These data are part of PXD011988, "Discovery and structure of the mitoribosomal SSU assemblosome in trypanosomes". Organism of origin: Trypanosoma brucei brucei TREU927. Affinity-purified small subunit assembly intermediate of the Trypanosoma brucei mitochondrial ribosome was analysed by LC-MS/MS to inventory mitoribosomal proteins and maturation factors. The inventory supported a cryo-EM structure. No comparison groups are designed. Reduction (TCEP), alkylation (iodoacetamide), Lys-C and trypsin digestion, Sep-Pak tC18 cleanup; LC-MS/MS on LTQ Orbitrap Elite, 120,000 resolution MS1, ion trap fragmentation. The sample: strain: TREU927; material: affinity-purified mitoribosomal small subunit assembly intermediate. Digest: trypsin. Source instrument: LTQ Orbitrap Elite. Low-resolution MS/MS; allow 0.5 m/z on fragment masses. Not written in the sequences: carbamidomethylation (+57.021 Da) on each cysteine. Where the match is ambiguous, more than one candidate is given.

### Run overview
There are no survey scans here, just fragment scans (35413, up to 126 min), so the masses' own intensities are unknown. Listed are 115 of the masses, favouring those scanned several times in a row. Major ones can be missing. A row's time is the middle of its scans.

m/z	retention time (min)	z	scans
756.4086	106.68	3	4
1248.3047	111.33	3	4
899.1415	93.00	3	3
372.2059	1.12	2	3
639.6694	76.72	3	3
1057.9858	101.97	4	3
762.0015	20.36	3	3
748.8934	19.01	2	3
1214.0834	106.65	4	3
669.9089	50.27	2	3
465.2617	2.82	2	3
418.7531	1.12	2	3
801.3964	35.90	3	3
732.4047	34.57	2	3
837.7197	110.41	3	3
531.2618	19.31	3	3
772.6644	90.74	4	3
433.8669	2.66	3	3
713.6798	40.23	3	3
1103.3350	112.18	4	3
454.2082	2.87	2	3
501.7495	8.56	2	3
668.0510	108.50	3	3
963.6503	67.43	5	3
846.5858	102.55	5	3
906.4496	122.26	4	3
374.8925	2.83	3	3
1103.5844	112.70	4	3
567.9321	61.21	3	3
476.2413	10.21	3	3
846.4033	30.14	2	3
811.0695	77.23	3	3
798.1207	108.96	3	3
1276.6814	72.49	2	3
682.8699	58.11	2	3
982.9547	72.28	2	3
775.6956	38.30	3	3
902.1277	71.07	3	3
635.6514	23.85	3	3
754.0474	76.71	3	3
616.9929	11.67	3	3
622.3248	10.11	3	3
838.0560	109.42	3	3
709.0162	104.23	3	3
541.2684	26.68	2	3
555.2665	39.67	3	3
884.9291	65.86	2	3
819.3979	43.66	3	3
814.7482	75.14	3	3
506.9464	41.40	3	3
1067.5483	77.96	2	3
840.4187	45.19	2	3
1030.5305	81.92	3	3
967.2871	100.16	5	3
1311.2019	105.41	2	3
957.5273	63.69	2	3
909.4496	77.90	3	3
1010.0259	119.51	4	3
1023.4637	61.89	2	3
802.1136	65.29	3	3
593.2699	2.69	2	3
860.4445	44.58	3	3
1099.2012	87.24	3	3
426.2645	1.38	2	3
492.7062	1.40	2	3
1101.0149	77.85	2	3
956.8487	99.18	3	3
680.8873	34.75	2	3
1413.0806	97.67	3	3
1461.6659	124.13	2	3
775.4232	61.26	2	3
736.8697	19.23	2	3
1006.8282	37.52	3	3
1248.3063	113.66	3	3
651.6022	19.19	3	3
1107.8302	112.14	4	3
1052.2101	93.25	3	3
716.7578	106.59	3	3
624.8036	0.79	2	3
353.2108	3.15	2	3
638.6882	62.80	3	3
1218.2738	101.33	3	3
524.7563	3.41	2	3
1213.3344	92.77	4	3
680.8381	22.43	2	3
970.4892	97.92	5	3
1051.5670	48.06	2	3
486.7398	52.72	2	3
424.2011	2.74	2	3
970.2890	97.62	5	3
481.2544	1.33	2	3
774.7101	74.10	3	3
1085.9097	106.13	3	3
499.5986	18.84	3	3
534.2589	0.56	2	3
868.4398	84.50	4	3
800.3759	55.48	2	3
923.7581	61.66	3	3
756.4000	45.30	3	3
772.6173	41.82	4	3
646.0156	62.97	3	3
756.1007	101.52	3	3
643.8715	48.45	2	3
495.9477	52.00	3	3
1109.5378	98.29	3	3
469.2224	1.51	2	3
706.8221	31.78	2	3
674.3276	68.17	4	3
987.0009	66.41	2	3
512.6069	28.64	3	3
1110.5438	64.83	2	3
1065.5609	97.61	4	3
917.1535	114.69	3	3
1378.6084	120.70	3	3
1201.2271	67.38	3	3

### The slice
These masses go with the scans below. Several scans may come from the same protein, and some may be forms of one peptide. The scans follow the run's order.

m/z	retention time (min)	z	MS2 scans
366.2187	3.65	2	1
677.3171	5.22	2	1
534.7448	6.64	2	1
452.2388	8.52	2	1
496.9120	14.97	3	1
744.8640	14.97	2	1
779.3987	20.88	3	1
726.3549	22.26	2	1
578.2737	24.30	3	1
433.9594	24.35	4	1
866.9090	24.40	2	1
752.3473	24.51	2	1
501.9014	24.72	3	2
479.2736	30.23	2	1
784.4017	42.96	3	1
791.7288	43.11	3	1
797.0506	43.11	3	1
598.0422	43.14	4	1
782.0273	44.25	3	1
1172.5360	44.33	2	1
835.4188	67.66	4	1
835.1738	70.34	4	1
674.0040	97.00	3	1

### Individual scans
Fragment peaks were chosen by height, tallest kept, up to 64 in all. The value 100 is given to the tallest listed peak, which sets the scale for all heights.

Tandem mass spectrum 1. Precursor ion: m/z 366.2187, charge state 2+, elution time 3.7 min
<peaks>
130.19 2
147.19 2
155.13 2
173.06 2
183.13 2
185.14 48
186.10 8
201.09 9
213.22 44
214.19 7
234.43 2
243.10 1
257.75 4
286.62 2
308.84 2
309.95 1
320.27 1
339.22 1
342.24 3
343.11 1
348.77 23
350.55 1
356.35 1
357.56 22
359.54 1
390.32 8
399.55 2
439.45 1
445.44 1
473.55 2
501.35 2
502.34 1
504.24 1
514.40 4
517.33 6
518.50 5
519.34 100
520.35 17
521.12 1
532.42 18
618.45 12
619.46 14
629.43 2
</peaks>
Proposed sequence: IVEGVSK [high, 99%]
Protein: Cytochrome C oxidase subunit IV (PMID:12467979) (trCOIV, Q4GYG7)
Peaks accounted for: a2 185.14, b2 213.22, b3 342.24, p-H2O^2 357.56, y4 390.32, y5 519.34, y5 13C 520.35, y6 618.45

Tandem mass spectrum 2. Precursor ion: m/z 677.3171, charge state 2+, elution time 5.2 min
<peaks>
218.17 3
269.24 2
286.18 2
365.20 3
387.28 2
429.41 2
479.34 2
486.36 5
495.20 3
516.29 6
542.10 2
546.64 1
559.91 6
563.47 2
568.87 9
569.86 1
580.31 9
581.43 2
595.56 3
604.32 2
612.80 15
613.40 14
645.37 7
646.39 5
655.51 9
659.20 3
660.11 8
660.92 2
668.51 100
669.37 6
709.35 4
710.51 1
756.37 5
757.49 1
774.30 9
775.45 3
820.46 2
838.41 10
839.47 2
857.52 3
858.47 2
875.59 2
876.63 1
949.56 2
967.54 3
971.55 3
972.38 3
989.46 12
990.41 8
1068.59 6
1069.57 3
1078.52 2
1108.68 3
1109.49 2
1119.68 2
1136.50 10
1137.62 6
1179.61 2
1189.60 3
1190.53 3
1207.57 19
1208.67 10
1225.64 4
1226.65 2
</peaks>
Proposed sequence: ERTEEETNFAK [high, 99%]
Protein: Cytochrome C oxidase subunit IV (PMID:12467979) (trCOIV, Q4GYG7)
Peaks accounted for: y2 218.17, b2 286.18, y3 365.20, y4 479.34, b4 516.29, b9^2 568.87, y5 580.31, y5 13C 581.43, y10^2 612.80, b5 645.37, p-H2O^2 668.51, y6 709.35, y6 13C 710.51, b6-H2O 756.37, b6-H2O 13C 757.49, b6 774.30, b6 13C 775.45, y7 838.41, y7 13C 839.47, b7-H2O 857.52, y8 967.54, b8-H2O 971.55, b8 989.46, b8 13C 990.41, y9 1068.59, y9 13C 1069.57, b9 1136.50, b9 13C 1137.62, b10-H2O 1189.60, b10 1207.57, b10 13C 1208.67

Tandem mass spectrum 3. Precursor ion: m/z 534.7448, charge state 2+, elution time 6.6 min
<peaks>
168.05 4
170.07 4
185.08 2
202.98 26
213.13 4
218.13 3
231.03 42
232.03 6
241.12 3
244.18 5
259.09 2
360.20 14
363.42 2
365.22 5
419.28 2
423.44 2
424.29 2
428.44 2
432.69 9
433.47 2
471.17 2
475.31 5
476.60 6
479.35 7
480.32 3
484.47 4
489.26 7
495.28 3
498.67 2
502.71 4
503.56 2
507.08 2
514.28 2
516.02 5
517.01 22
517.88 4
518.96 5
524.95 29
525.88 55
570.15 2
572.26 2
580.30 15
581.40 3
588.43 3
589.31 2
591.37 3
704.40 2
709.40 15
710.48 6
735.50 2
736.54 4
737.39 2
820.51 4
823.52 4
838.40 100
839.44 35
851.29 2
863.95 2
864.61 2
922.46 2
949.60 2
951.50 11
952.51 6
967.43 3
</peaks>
Compared with scan 2, this peptide measures about 285.14 Da lighter. The peaks in common include that scan's y2, y3, y4, y5, y6, y7 and y8. Shifted by that mass: that scan's b4 to 231.03 (b2 here), b5 to 360.20 (b3 here), b6 to 489.26 (b4 here), b8 to 704.40 (b6 here), b9 to 851.29 (b7 here).
Proposed sequence: TEEETNFAK [high, 99%]
Protein: Cytochrome C oxidase subunit IV (PMID:12467979) (trCOIV, Q4GYG7)
Peaks accounted for: a2 202.98, b2-H2O 213.13, y2 218.13, b2 231.03, b3 360.20, y3 365.22, b4-H2O 471.17, y4 479.35, y4 13C 480.32, b4 489.26, p-H2O^2 525.88, b5-H2O 572.26, y5 580.30, y5 13C 581.40, b6 704.40, y6 709.40, y6 13C 710.48, y7 838.40, y7 13C 839.44, b7 851.29, b8 922.46, y8 967.43

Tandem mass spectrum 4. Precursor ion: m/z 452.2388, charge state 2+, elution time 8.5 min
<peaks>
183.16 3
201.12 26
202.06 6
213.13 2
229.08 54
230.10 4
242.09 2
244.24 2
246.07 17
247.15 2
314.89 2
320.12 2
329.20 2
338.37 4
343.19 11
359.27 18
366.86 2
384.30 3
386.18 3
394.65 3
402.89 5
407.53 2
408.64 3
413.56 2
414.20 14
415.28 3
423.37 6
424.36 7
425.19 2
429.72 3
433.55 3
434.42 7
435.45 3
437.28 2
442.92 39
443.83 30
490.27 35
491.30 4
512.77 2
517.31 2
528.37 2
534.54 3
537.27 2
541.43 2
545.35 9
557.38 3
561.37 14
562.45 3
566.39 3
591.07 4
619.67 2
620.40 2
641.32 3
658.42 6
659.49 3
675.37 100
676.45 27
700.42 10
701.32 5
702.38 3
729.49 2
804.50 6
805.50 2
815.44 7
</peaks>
Proposed sequence: VENAMIAR [high, 99%]
Protein: Cytochrome C oxidase subunit IV (PMID:12467979) (trCOIV, Q4GYG7)
Peaks accounted for: a2 201.12, b2 229.08, y2 or y4^2 246.07, b3 343.19, y3 359.27, a4 386.18, b4 414.20, b4 13C 415.28, p-H2O^2 442.92, y4 490.27, y4 13C 491.30, a5 517.31, b5 545.35, y5 561.37, y5 13C 562.45, b6-NH3 641.32, y6 675.37, y6 13C 676.45, b7 729.49, y7 804.50, y7 13C 805.50

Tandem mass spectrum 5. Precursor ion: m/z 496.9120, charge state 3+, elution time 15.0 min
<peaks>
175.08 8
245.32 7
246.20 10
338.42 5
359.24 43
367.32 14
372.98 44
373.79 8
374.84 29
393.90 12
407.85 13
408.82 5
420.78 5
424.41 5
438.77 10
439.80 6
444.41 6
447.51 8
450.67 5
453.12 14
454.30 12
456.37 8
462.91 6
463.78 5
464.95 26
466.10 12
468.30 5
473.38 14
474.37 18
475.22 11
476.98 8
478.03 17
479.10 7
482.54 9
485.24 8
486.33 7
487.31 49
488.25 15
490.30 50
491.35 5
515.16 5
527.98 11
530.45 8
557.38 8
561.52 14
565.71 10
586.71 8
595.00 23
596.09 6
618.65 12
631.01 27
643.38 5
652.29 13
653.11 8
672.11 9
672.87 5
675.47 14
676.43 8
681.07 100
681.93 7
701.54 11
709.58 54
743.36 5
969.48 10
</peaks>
Relative to scan 4, this peptide measures about 585.25 Da heavier. Shared peaks include scan 4's y3, y4, y5 and y6.
Proposed sequence: AGGDERVENAMIAR [high, 99%]
Protein: Cytochrome C oxidase subunit IV (PMID:12467979) (trCOIV, Q4GYG7)
Peaks accounted for: y1 175.08, y2 246.20, y6^2 338.42, y3 359.24, y7-H2O^2 393.90, b8^2 407.85, b9^2 464.95, y4-NH3 or y13^3 473.38, y4 490.30, y4 13C 491.35, y9^2 530.45, y5 561.52, b11^2 565.71, y10^2 595.00, y11-H2O^2 643.38, y11^2 652.29, y12-H2O^2 672.11, y6 675.47, y6 13C 676.43, y12^2 681.07, y13^2 709.58

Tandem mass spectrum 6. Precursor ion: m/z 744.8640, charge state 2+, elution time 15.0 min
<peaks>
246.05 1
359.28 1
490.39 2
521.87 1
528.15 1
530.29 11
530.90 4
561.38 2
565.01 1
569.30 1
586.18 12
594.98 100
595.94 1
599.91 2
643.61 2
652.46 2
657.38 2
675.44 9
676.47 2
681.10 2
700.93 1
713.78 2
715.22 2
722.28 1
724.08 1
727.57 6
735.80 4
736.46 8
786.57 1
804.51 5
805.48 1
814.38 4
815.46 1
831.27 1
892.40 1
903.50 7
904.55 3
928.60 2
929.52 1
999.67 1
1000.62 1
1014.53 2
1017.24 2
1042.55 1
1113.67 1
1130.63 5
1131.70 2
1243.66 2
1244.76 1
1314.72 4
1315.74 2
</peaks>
The same neutral mass as scan 5, at another charge and at about the same time. The peaks in common include scan 5's y4, y5, y6, y9^2, y10^2 and y11^2.
Proposed sequence: AGGDERVENAMIAR [high, 99%]
Protein: Cytochrome C oxidase subunit IV (PMID:12467979) (trCOIV, Q4GYG7)
Peaks accounted for: y4 490.39, y9^2 530.29, y5 561.38, b6 586.18, y10^2 594.98, y11^2 652.46, y6 675.44, y6 13C 676.47, p-H2O^2 735.80, y7 804.51, y7 13C 805.48, b8 814.38, b8 13C 815.46, y8 903.50, y8 13C 904.55, b11 1130.63, b11 13C 1131.70, b12 1243.66, b12 13C 1244.76, b13 1314.72, b13 13C 1315.74

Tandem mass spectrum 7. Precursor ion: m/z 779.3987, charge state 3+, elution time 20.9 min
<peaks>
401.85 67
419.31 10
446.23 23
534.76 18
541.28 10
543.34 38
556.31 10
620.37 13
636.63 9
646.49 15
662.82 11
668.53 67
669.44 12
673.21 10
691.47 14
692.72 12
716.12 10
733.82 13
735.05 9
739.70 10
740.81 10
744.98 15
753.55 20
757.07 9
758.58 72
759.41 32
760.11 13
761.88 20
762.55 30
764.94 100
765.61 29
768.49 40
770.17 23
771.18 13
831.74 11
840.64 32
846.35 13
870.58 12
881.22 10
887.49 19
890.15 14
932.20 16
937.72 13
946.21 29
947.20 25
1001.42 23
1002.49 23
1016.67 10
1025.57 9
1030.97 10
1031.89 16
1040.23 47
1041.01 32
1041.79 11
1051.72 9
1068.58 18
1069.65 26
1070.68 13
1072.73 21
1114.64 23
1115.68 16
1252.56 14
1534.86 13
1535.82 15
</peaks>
Proposed sequence: TRWNVNTELHPADRAEIASR [high, 99%]
Protein: Cytochrome C oxidase subunit IV (PMID:12467979) (trCOIV, Q4GYG7)
Peaks accounted for: y7^2 401.85, y4 446.23, b4-NH3 541.28, y10^2 543.34, y6 646.49, y12^2 668.53, y15^2 840.64, b14^2 846.35, y16^2 890.15, b16^2 946.21, b8 1001.42, b17^2 1002.49, y18^2 1040.23, b19-H2O^2 1072.73, b9 1114.64, b9 13C 1115.68, b13 1534.86, b13 13C 1535.82

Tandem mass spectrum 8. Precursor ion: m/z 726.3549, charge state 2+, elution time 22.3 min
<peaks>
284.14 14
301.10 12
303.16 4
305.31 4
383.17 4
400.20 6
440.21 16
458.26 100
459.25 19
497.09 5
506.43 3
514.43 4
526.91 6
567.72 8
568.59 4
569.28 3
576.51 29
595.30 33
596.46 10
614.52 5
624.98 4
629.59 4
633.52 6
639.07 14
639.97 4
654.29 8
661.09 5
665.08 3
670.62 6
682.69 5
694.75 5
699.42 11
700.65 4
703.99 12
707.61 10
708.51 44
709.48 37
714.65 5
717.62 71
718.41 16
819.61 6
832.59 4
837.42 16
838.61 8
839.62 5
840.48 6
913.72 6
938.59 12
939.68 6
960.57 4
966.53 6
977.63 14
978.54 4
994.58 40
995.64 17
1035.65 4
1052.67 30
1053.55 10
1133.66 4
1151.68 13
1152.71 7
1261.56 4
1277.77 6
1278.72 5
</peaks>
Proposed sequence: WNVNTELHPADR [high, 99%]
Protein: Cytochrome C oxidase subunit IV (PMID:12467979) (trCOIV, Q4GYG7)
Peaks accounted for: b2-NH3 284.14, b2 301.10, b3-NH3 383.17, b3 400.20, y4-H2O 440.21, y4 458.26, y4 13C 459.25, b4 514.43, y9^2 526.91, y10^2 576.51, y5 595.30, y5 13C 596.46, y11^2 633.52, y6 708.51, p-H2O^2 717.62, y7-H2O 819.61, y7 837.42, y7 13C 838.61, b7-NH3 840.48, y8 938.59, y8 13C 939.68, a8 966.53, b8-NH3 977.63, b8-NH3 13C 978.54, b8 994.58, b8 13C 995.64, y9-NH3 1035.65, y9 1052.67, y9 13C 1053.55, y10-H2O 1133.66, y10 1151.68, y10 13C 1152.71, b11 1277.77, b11 13C 1278.72

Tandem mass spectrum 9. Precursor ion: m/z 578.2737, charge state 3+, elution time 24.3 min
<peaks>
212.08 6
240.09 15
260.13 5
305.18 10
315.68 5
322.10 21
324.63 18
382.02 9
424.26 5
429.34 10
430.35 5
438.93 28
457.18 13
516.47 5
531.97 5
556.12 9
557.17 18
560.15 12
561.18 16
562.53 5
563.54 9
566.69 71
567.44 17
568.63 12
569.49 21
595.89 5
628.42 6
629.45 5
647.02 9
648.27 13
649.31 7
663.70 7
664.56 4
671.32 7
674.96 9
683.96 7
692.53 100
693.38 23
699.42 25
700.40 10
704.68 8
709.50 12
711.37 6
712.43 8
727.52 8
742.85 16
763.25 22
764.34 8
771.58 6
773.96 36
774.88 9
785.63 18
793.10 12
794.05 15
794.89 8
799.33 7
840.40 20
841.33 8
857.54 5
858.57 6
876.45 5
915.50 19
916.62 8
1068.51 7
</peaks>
Proposed sequence: WYGHALELDSHNYK [high, 99%]
Protein: Cytochrome C oxidase subunit IV (PMID:12467979) (trCOIV, Q4GYG7)
Peaks accounted for: a2 322.10, y5^2 324.63, y3 424.26, b7^2 429.34, y7^2 438.93, y9^2 560.15, y4 561.18, y5 648.27, y5 13C 649.31, y11^2 663.70, y12^2 692.53, b12^2 712.43, y6 763.25, y6 13C 764.34, y13^2 773.96, b13^2 794.05, y7 876.45

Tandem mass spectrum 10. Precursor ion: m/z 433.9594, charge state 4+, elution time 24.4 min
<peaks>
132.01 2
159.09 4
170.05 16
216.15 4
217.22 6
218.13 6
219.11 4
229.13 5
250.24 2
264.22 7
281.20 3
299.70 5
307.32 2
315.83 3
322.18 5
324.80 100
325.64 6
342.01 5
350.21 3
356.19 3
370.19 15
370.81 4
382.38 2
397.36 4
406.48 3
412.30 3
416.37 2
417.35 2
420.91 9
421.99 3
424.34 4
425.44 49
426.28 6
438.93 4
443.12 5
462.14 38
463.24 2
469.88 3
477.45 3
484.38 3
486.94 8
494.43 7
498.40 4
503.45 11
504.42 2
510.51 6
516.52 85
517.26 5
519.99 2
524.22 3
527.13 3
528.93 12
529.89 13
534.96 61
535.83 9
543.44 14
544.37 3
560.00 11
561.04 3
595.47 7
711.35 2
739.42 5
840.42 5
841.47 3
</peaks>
The same neutral mass as scan 9, in a different charge state and at about the same time. The peaks in common include scan 9's y3, y5^2 and y9^2.
Proposed sequence: WYGHALELDSHNYK [fairly high, 90%]
Protein: Cytochrome C oxidase subunit IV (PMID:12467979) (trCOIV, Q4GYG7)
Peaks accounted for: a2 322.18, y5^2 324.80, b2 350.21, y3 424.34, y12^3 462.14, y8^2 503.45, y13^3 516.52, b13^3 529.89, b9^2 543.44, y9^2 560.00, y10^2 595.47

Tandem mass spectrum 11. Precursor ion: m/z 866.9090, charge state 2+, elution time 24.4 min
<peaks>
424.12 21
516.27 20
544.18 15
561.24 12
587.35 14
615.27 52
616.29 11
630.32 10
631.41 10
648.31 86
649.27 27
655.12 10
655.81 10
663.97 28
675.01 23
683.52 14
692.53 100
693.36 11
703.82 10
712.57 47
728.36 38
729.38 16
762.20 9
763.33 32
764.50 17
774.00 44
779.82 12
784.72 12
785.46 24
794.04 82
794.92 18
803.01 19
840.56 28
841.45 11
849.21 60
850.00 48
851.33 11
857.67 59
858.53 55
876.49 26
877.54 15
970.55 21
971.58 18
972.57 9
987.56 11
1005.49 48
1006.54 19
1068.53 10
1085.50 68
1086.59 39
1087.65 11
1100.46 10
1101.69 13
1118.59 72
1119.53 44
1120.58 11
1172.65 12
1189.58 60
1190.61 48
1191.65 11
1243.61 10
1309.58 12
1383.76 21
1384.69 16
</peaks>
The same neutral mass as scan 9, at another charge and at about the same time. Recurring here: that scan's y3, y4, y5, y6, y7, y11^2, y12^2 and y13^2.
Proposed sequence: WYGHALELDSHNYK [high, 99%]
Protein: Cytochrome C oxidase subunit IV (PMID:12467979) (trCOIV, Q4GYG7)
Peaks accounted for: y3 424.12, a4 516.27, b4 544.18, y4 561.24, b5 615.27, b5 13C 616.29, y5-H2O 630.32, y5 648.31, y5 13C 649.27, y11^2 663.97, y12^2 692.53, b12^2 712.57, b6 728.36, b6 13C 729.38, y6 763.33, y6 13C 764.50, y13^2 774.00, b13^2 794.04, p-H2O^2 857.67, y7 876.49, y7 13C 877.54, b8 970.55, y8 1005.49, y8 13C 1006.54, b9 1085.50, b9 13C 1086.59, y9 1118.59, y9 13C 1119.53, b10 or y10-NH3 1172.65, y10 1189.58, y10 13C 1190.61, b11 1309.58, y12 1383.76, y12 13C 1384.69

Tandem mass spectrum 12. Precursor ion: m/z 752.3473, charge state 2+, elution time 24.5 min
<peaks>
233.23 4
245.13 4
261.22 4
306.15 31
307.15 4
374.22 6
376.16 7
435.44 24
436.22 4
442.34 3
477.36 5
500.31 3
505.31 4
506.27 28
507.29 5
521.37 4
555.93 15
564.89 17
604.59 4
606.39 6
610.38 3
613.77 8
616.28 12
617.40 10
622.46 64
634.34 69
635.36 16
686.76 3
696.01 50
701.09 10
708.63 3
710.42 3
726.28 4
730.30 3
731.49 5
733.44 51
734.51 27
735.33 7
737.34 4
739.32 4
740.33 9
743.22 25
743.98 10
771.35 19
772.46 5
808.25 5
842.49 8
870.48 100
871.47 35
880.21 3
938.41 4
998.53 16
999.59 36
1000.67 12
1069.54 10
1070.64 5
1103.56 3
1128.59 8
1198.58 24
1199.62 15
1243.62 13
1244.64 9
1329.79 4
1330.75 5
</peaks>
Proposed sequence: IFDEEHVQAEMR [high, 99%]
Protein: Cytochrome C oxidase subunit IV (PMID:12467979) (trCOIV, Q4GYG7)
Peaks accounted for: a2 233.23, b2 261.22, y2 306.15, b3 376.16, a4 477.36, b4 505.31, y4 506.27, y4 13C 507.29, y9-H2O^2 555.93, y9^2 564.89, a5 606.39, b5-H2O 616.28, y10^2 622.46, y5 or b5 634.34, y11^2 696.01, y6 733.44, y6 13C 734.51, p-H2O^2 743.22, b6 771.35, b6 13C 772.46, a7 842.49, y7 870.48, y7 13C 871.47, b8 998.53, y8 999.59, y8 13C 1000.67, b9 1069.54, b9 13C 1070.64, y9 1128.59, b10 1198.58, b10 13C 1199.62, y10 1243.62, y10 13C 1244.64, b11 1329.79

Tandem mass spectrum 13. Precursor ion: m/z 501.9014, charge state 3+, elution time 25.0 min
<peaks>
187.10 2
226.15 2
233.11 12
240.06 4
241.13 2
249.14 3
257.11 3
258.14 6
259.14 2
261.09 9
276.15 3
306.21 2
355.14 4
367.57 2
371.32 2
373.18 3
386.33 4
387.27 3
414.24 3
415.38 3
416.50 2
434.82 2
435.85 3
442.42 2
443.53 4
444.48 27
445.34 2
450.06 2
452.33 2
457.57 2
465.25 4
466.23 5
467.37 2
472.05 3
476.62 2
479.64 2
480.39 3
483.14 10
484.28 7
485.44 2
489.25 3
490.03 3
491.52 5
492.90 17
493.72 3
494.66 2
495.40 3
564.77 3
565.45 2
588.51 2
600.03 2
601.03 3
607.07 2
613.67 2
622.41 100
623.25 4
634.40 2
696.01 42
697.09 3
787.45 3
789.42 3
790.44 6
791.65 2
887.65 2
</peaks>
Same neutral mass as scan 12, at another charge and at about the same time. The peaks in common include scan 12's b2, y2, y9^2, y10^2 and y11^2.
Proposed sequence: IFDEEHVQAEMR [high, 99%]
Protein: Cytochrome C oxidase subunit IV (PMID:12467979) (trCOIV, Q4GYG7)
Peaks accounted for: a2 233.11, b2 261.09, y2 306.21, b6^2 386.33, y4-NH3 489.25, y9^2 564.77, y10^2 622.41, y11^2 696.01

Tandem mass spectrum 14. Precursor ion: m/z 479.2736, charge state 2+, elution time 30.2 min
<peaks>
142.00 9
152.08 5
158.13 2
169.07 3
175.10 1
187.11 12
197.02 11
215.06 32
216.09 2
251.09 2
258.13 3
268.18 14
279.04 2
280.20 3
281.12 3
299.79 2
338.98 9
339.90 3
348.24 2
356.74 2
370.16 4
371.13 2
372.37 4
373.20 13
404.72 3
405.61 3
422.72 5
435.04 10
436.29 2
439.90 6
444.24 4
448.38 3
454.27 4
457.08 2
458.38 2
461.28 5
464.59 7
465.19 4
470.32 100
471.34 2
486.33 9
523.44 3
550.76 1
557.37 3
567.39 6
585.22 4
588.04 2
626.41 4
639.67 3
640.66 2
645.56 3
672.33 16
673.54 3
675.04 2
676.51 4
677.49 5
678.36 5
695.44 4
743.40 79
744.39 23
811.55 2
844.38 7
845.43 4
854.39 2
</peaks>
Proposed sequence: LTAWLPEK [high, 99%]
Protein: Cytochrome C oxidase subunit IV (PMID:12467979) (trCOIV, Q4GYG7)
Peaks accounted for: a2 187.11, b2-H2O 197.02, b2 215.06, b3-H2O 268.18, y3 373.20, y7^2 422.72, a4 444.24, b4-H2O 454.27, p-H2O^2 470.32, y4 486.33, b5-H2O 567.39, b5 585.22, y5 672.33, y6 743.40, y6 13C 744.39, b7 811.55, y7 844.38, y7 13C 845.43

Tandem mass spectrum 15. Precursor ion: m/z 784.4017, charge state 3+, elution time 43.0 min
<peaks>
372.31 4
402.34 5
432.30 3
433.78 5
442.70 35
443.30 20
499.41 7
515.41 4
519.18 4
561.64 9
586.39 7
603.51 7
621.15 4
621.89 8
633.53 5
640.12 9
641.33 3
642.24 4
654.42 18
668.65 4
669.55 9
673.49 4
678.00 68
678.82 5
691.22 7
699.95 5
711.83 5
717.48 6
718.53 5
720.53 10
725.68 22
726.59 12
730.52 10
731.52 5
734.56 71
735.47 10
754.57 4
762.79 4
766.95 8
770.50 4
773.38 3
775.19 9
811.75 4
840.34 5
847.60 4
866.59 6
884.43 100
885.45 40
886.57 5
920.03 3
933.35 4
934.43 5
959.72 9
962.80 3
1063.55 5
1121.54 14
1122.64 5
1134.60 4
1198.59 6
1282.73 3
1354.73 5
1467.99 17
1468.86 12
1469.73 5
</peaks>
Proposed sequence: ANELAEDNRLDILPGGSPNSLR [fairly high, 90%]
Protein: Cytochrome C oxidase subunit IV (PMID:12467979) (trCOIV, Q4GYG7)
Peaks accounted for: y9^2 442.70, y5 586.39, y6 673.49, b12^2 678.00, b13-H2O^2 725.68, y7 730.52, y7 13C 731.52, b13^2 734.56, y8-NH3 770.50, b15^2 811.75, y9-H2O 866.59, y9 884.43, y9 13C 885.45, y18^2 962.80, b12 1354.73, b13 1467.99, b13 13C 1468.86

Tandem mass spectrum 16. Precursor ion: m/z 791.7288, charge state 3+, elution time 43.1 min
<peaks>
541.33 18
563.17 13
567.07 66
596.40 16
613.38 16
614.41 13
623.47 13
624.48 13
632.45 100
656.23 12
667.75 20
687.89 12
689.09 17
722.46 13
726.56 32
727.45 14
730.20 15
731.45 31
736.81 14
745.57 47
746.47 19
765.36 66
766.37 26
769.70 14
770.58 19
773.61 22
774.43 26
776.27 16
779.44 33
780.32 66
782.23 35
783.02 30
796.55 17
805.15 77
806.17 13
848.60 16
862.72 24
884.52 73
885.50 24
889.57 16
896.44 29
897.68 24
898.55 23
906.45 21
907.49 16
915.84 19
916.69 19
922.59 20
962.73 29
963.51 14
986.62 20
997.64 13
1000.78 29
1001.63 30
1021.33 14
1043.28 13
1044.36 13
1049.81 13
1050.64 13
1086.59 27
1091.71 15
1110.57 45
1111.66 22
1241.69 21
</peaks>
Proposed sequence: ANELAEDNRLDILPGGSPNSLR, carrying a sodium ion in place of a proton (+21.982 Da) at an undetermined site [very low, 35%]; alternatively another sequence or form [medium, 65%]
Protein: Cytochrome C oxidase subunit IV (PMID:12467979) (trCOIV, Q4GYG7), if the peptide is right
Peaks accounted for: y12^2 613.38, b11^2 632.45, b12^2 689.09, b13^2 745.57, b7 765.36, b7 13C 766.37, y15^2 805.15, y16^2 862.72, y9 884.52, y9 13C 885.50, y18^2 962.73, y10 997.64, y11 1110.57, y11 13C 1111.66

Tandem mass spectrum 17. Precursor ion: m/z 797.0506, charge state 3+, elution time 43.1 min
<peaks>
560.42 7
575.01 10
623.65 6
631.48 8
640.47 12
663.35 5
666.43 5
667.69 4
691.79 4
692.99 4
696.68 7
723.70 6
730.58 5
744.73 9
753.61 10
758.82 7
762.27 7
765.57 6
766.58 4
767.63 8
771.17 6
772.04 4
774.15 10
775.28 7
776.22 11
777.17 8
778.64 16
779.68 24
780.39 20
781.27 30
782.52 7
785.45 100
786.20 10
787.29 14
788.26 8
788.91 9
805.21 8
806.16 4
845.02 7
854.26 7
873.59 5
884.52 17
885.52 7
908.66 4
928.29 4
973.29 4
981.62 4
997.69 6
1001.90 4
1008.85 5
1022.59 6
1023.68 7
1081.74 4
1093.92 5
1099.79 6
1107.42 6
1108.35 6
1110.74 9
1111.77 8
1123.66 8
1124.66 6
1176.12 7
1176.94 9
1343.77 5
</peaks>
Proposed sequence: ANELAEDNRLDILPGGSPNSLR + a calcium ion in place of two protons (+37.947 Da) (site open) [low, 40%]; alternatively another sequence or form [low, 60%]
Protein: Cytochrome C oxidase subunit IV (PMID:12467979) (trCOIV, Q4GYG7), if the peptide is right
Peaks accounted for: b11^2 640.47, b6 666.43, b13-H2O^2 or b13-NH3^2 744.73, b13^2 753.61, b7 781.27, y8 787.29, y8 13C 788.26, y15^2 805.21, y9 884.52, y9 13C 885.52, y18^2 981.62, y10 997.69, y11 1110.74, y11 13C 1111.77

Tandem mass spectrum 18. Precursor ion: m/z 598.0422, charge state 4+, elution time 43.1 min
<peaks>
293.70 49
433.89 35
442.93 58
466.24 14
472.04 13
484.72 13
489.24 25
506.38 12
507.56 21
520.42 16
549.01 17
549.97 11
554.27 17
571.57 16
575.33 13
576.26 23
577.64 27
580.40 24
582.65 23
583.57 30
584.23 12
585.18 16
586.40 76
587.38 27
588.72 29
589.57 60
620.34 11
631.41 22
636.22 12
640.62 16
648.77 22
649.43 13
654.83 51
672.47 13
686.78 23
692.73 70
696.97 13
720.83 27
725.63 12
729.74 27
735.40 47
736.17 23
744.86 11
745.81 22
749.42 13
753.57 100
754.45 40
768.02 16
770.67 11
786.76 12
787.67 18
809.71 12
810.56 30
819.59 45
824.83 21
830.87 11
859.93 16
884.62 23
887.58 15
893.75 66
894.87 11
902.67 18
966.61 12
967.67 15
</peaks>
Against scan 15, the neutral mass is about 37.96 Da heavier. Shared peaks include that scan's y5, y9 and y9^2. Shifted by that mass, divided by the ion's charge: that scan's b12^2 to 696.97, b13^2 to 753.57.
Proposed sequence: ANELAEDNRLDILPGGSPNSLR with a potassium ion in place of a proton (+37.956 Da); the site is not settled [fairly high, 90%]
Protein: Cytochrome C oxidase subunit IV (PMID:12467979) (trCOIV, Q4GYG7)
Peaks accounted for: y5^2 293.70, y9^2 442.93, b4 466.24, y4 489.24, y5 586.40, y5 13C 587.38, b11^2 640.62, b12^2 696.97, y20^3 735.40, b13^2 753.57, y9 884.62, b17^2 902.67

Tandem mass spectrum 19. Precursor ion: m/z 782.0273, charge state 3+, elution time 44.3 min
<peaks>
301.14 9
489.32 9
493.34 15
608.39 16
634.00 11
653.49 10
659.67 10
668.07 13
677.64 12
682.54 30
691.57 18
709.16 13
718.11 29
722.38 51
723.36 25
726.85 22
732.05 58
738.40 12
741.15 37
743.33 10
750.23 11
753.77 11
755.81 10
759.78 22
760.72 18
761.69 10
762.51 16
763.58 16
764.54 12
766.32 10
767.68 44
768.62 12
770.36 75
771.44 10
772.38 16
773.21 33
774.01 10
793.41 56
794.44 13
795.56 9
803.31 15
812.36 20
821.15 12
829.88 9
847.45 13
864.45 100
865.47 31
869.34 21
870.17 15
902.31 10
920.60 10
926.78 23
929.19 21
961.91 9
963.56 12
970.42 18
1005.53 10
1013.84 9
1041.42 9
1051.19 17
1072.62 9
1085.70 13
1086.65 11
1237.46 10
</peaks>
Proposed sequence: YHIVYVDDFQTVAANDSCAR [high, 99%]
Protein: Cytochrome C oxidase subunit IV (PMID:12467979) (trCOIV, Q4GYG7)
Peaks accounted for: b2 301.14, y4 493.34, y5 608.39, b11-H2O^2 682.54, b11^2 691.57, y6 722.38, y6 13C 723.36, b12-H2O^2 732.05, b12^2 741.15, b13-H2O^2 767.68, y7 793.41, y7 13C 794.44, b14^2 812.36, y8-NH3 847.45, y8 864.45, y8 13C 865.47, b15^2 869.34, b16^2 926.78, y9 963.56, b17^2 970.42, b8 1005.53, b19^2 1085.70

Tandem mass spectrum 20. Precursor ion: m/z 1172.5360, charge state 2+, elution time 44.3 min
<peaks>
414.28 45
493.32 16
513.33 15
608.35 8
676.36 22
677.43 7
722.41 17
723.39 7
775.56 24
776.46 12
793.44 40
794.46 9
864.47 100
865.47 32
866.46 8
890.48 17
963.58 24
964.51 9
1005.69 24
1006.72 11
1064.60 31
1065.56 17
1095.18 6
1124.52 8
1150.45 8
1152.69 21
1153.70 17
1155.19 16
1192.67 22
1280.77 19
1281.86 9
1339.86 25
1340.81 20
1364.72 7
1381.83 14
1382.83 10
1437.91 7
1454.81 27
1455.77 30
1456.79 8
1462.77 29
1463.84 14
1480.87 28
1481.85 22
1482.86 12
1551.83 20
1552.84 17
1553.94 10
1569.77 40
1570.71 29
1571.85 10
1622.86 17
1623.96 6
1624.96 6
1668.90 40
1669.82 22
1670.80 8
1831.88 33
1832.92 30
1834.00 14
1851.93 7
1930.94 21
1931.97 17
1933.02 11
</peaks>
The same neutral mass as scan 19, at another charge and at about the same time. Recurring here: scan 19's b8, y4, y5, y6, y7, y8 and y9.
Proposed sequence: YHIVYVDDFQTVAANDSCAR [high, 99%]
Protein: Cytochrome C oxidase subunit IV (PMID:12467979) (trCOIV, Q4GYG7)
Peaks accounted for: b3 414.28, y4 493.32, b4 513.33, y5 608.35, b5 676.36, b5 13C 677.43, y6 722.41, y6 13C 723.39, b6 775.56, y7 793.44, y7 13C 794.46, y8 864.47, y8 13C 865.47, b7 890.48, y9 963.58, y9 13C 964.51, b8 1005.69, b8 13C 1006.72, y10 1064.60, y10 13C 1065.56, a9 1124.52, b9 1152.69, b9 13C 1153.70, y11 1192.67, b10 1280.77, b10 13C 1281.86, y12 1339.86, y12 13C 1340.81, b11-NH3 1364.72, b11 1381.83, b11 13C 1382.83, y13-NH3 1437.91, y13 1454.81, y13 13C 1455.77, b12-H2O 1462.77, b12 1480.87, b12 13C 1481.85, b13 1551.83, b13 13C 1552.84, y14 1569.77, y14 13C 1570.71, b14 1622.86, b14 13C 1623.96, y15 1668.90, y15 13C 1669.82, y16 1831.88, y16 13C 1832.92, b16 1851.93, y17 1930.94, y17 13C 1931.97

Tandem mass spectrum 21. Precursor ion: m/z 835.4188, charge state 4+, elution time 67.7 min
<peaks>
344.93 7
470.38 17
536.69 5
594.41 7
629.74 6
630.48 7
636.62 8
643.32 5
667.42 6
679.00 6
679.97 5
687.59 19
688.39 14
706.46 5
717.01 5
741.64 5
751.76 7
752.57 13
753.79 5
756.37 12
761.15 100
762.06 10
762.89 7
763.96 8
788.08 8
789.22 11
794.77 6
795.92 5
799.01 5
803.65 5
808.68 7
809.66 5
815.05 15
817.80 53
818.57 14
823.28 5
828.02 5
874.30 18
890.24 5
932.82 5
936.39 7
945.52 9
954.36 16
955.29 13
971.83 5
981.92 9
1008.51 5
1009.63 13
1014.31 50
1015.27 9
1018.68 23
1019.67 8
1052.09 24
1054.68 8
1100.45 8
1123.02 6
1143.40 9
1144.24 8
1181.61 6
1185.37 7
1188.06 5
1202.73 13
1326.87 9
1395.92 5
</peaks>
Proposed sequence: SVLPHVDFASSYECLLFDADRLN(deam)GTLNRK [fairly high, 95%]
Protein: Cytochrome C oxidase subunit IV (PMID:12467979) (trCOIV, Q4GYG7)
Peaks accounted for: y6^2 344.93, y10^2 594.41, y16^3 636.62, y12^2 687.59, b13^2 717.01, y13^2 761.15, y14^2 817.80, y15^2 874.30, y16^2 954.36, y25^3 981.92, y17-H2O^2 1009.63, y26^3 1014.31, y17^2 1018.68, y9-H2O 1054.68, y19^2 1143.40

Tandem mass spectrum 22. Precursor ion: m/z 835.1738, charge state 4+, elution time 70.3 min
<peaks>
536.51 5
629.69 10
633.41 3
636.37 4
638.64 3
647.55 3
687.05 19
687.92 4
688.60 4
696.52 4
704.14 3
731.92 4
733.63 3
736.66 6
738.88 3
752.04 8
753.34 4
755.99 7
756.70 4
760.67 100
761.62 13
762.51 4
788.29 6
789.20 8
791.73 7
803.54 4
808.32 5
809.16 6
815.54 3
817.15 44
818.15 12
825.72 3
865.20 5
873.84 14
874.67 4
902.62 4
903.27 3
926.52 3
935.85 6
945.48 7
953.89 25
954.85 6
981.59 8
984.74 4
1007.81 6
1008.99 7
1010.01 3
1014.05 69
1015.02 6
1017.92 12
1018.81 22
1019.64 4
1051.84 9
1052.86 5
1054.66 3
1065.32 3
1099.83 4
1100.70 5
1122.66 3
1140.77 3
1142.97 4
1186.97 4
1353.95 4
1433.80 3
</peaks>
Relative to scan 21, this peptide measures about 0.98 Da lighter. The peaks in common include that scan's y13^2, y15^2 and y16^2.
Proposed sequence: SVLPHVDFASSYECLLFDADRLNGTLNRK [high, 99%]
Protein: Cytochrome C oxidase subunit IV (PMID:12467979) (trCOIV, Q4GYG7)
Peaks accounted for: y11^2 629.69, b6 633.41, y12^2 687.05, y13^2 760.67, y14^2 817.15, y15^2 873.84, y16^2 953.89, y17^2 1017.92, y9-NH3 1054.66, b11-H2O 1122.66

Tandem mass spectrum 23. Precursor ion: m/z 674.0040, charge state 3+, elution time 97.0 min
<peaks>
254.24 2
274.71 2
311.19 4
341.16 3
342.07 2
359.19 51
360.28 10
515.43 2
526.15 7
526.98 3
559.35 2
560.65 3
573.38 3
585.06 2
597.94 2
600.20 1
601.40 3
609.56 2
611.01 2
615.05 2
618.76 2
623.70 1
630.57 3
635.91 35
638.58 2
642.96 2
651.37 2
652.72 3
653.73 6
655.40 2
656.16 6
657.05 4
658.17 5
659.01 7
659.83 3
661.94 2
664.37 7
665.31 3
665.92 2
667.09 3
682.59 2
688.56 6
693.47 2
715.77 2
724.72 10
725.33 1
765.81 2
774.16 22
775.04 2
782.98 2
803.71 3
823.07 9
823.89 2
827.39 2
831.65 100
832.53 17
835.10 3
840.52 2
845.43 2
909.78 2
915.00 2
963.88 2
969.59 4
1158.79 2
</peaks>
Proposed sequence: not identified

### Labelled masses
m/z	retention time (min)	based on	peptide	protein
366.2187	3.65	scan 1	IVEGVSK	trCOIV
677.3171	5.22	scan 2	ERTEEETNFAK	trCOIV
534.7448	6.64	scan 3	TEEETNFAK	trCOIV
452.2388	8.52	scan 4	VENAMIAR	trCOIV
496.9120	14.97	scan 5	AGGDERVENAMIAR	trCOIV
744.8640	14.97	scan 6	AGGDERVENAMIAR	trCOIV
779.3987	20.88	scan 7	TRWNVNTELHPADRAEIASR	trCOIV
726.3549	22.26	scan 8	WNVNTELHPADR	trCOIV
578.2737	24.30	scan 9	WYGHALELDSHNYK	trCOIV
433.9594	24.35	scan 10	WYGHALELDSHNYK	trCOIV
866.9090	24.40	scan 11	WYGHALELDSHNYK	trCOIV
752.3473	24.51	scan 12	IFDEEHVQAEMR	trCOIV
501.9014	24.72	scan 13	IFDEEHVQAEMR	trCOIV
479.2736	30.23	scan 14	LTAWLPEK	trCOIV
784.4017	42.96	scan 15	ANELAEDNRLDILPGGSPNSLR	trCOIV
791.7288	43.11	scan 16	ANELAEDNRLDILPGGSPNSLR plus a sodium ion in place of a proton (+21.982 Da), site not determined (only a guess)	trCOIV, if the peptide is right
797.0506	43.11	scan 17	ANELAEDNRLDILPGGSPNSLR, carrying a calcium ion in place of two protons (+37.947 Da) at an undetermined site (only a guess)	trCOIV, if the peptide is right
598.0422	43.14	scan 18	ANELAEDNRLDILPGGSPNSLR and a potassium ion in place of a proton (+37.956 Da), position not fixed by the fragments	trCOIV
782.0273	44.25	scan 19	YHIVYVDDFQTVAANDSCAR	trCOIV
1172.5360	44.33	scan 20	YHIVYVDDFQTVAANDSCAR	trCOIV
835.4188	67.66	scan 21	SVLPHVDFASSYECLLFDADRLN(deam)GTLNRK	trCOIV
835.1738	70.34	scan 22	SVLPHVDFASSYECLLFDADRLNGTLNRK	trCOIV
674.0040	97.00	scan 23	unknown	-

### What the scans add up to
- Scans 1, 2, 3, 4, 5, 6, 7, 8, 9, 10, 11, 12, 13, 14, 15, 18, 19, 20, 21 and 22: 13 peptides of Cytochrome C oxidase subunit IV (PMID:12467979) (trCOIV, Q4GYG7). These scans cover residues 49-62, 75-114, 143-168, 175-196, 199-246 and 252-258 of its 353 residues. Scans 16 and 17 may belong here too.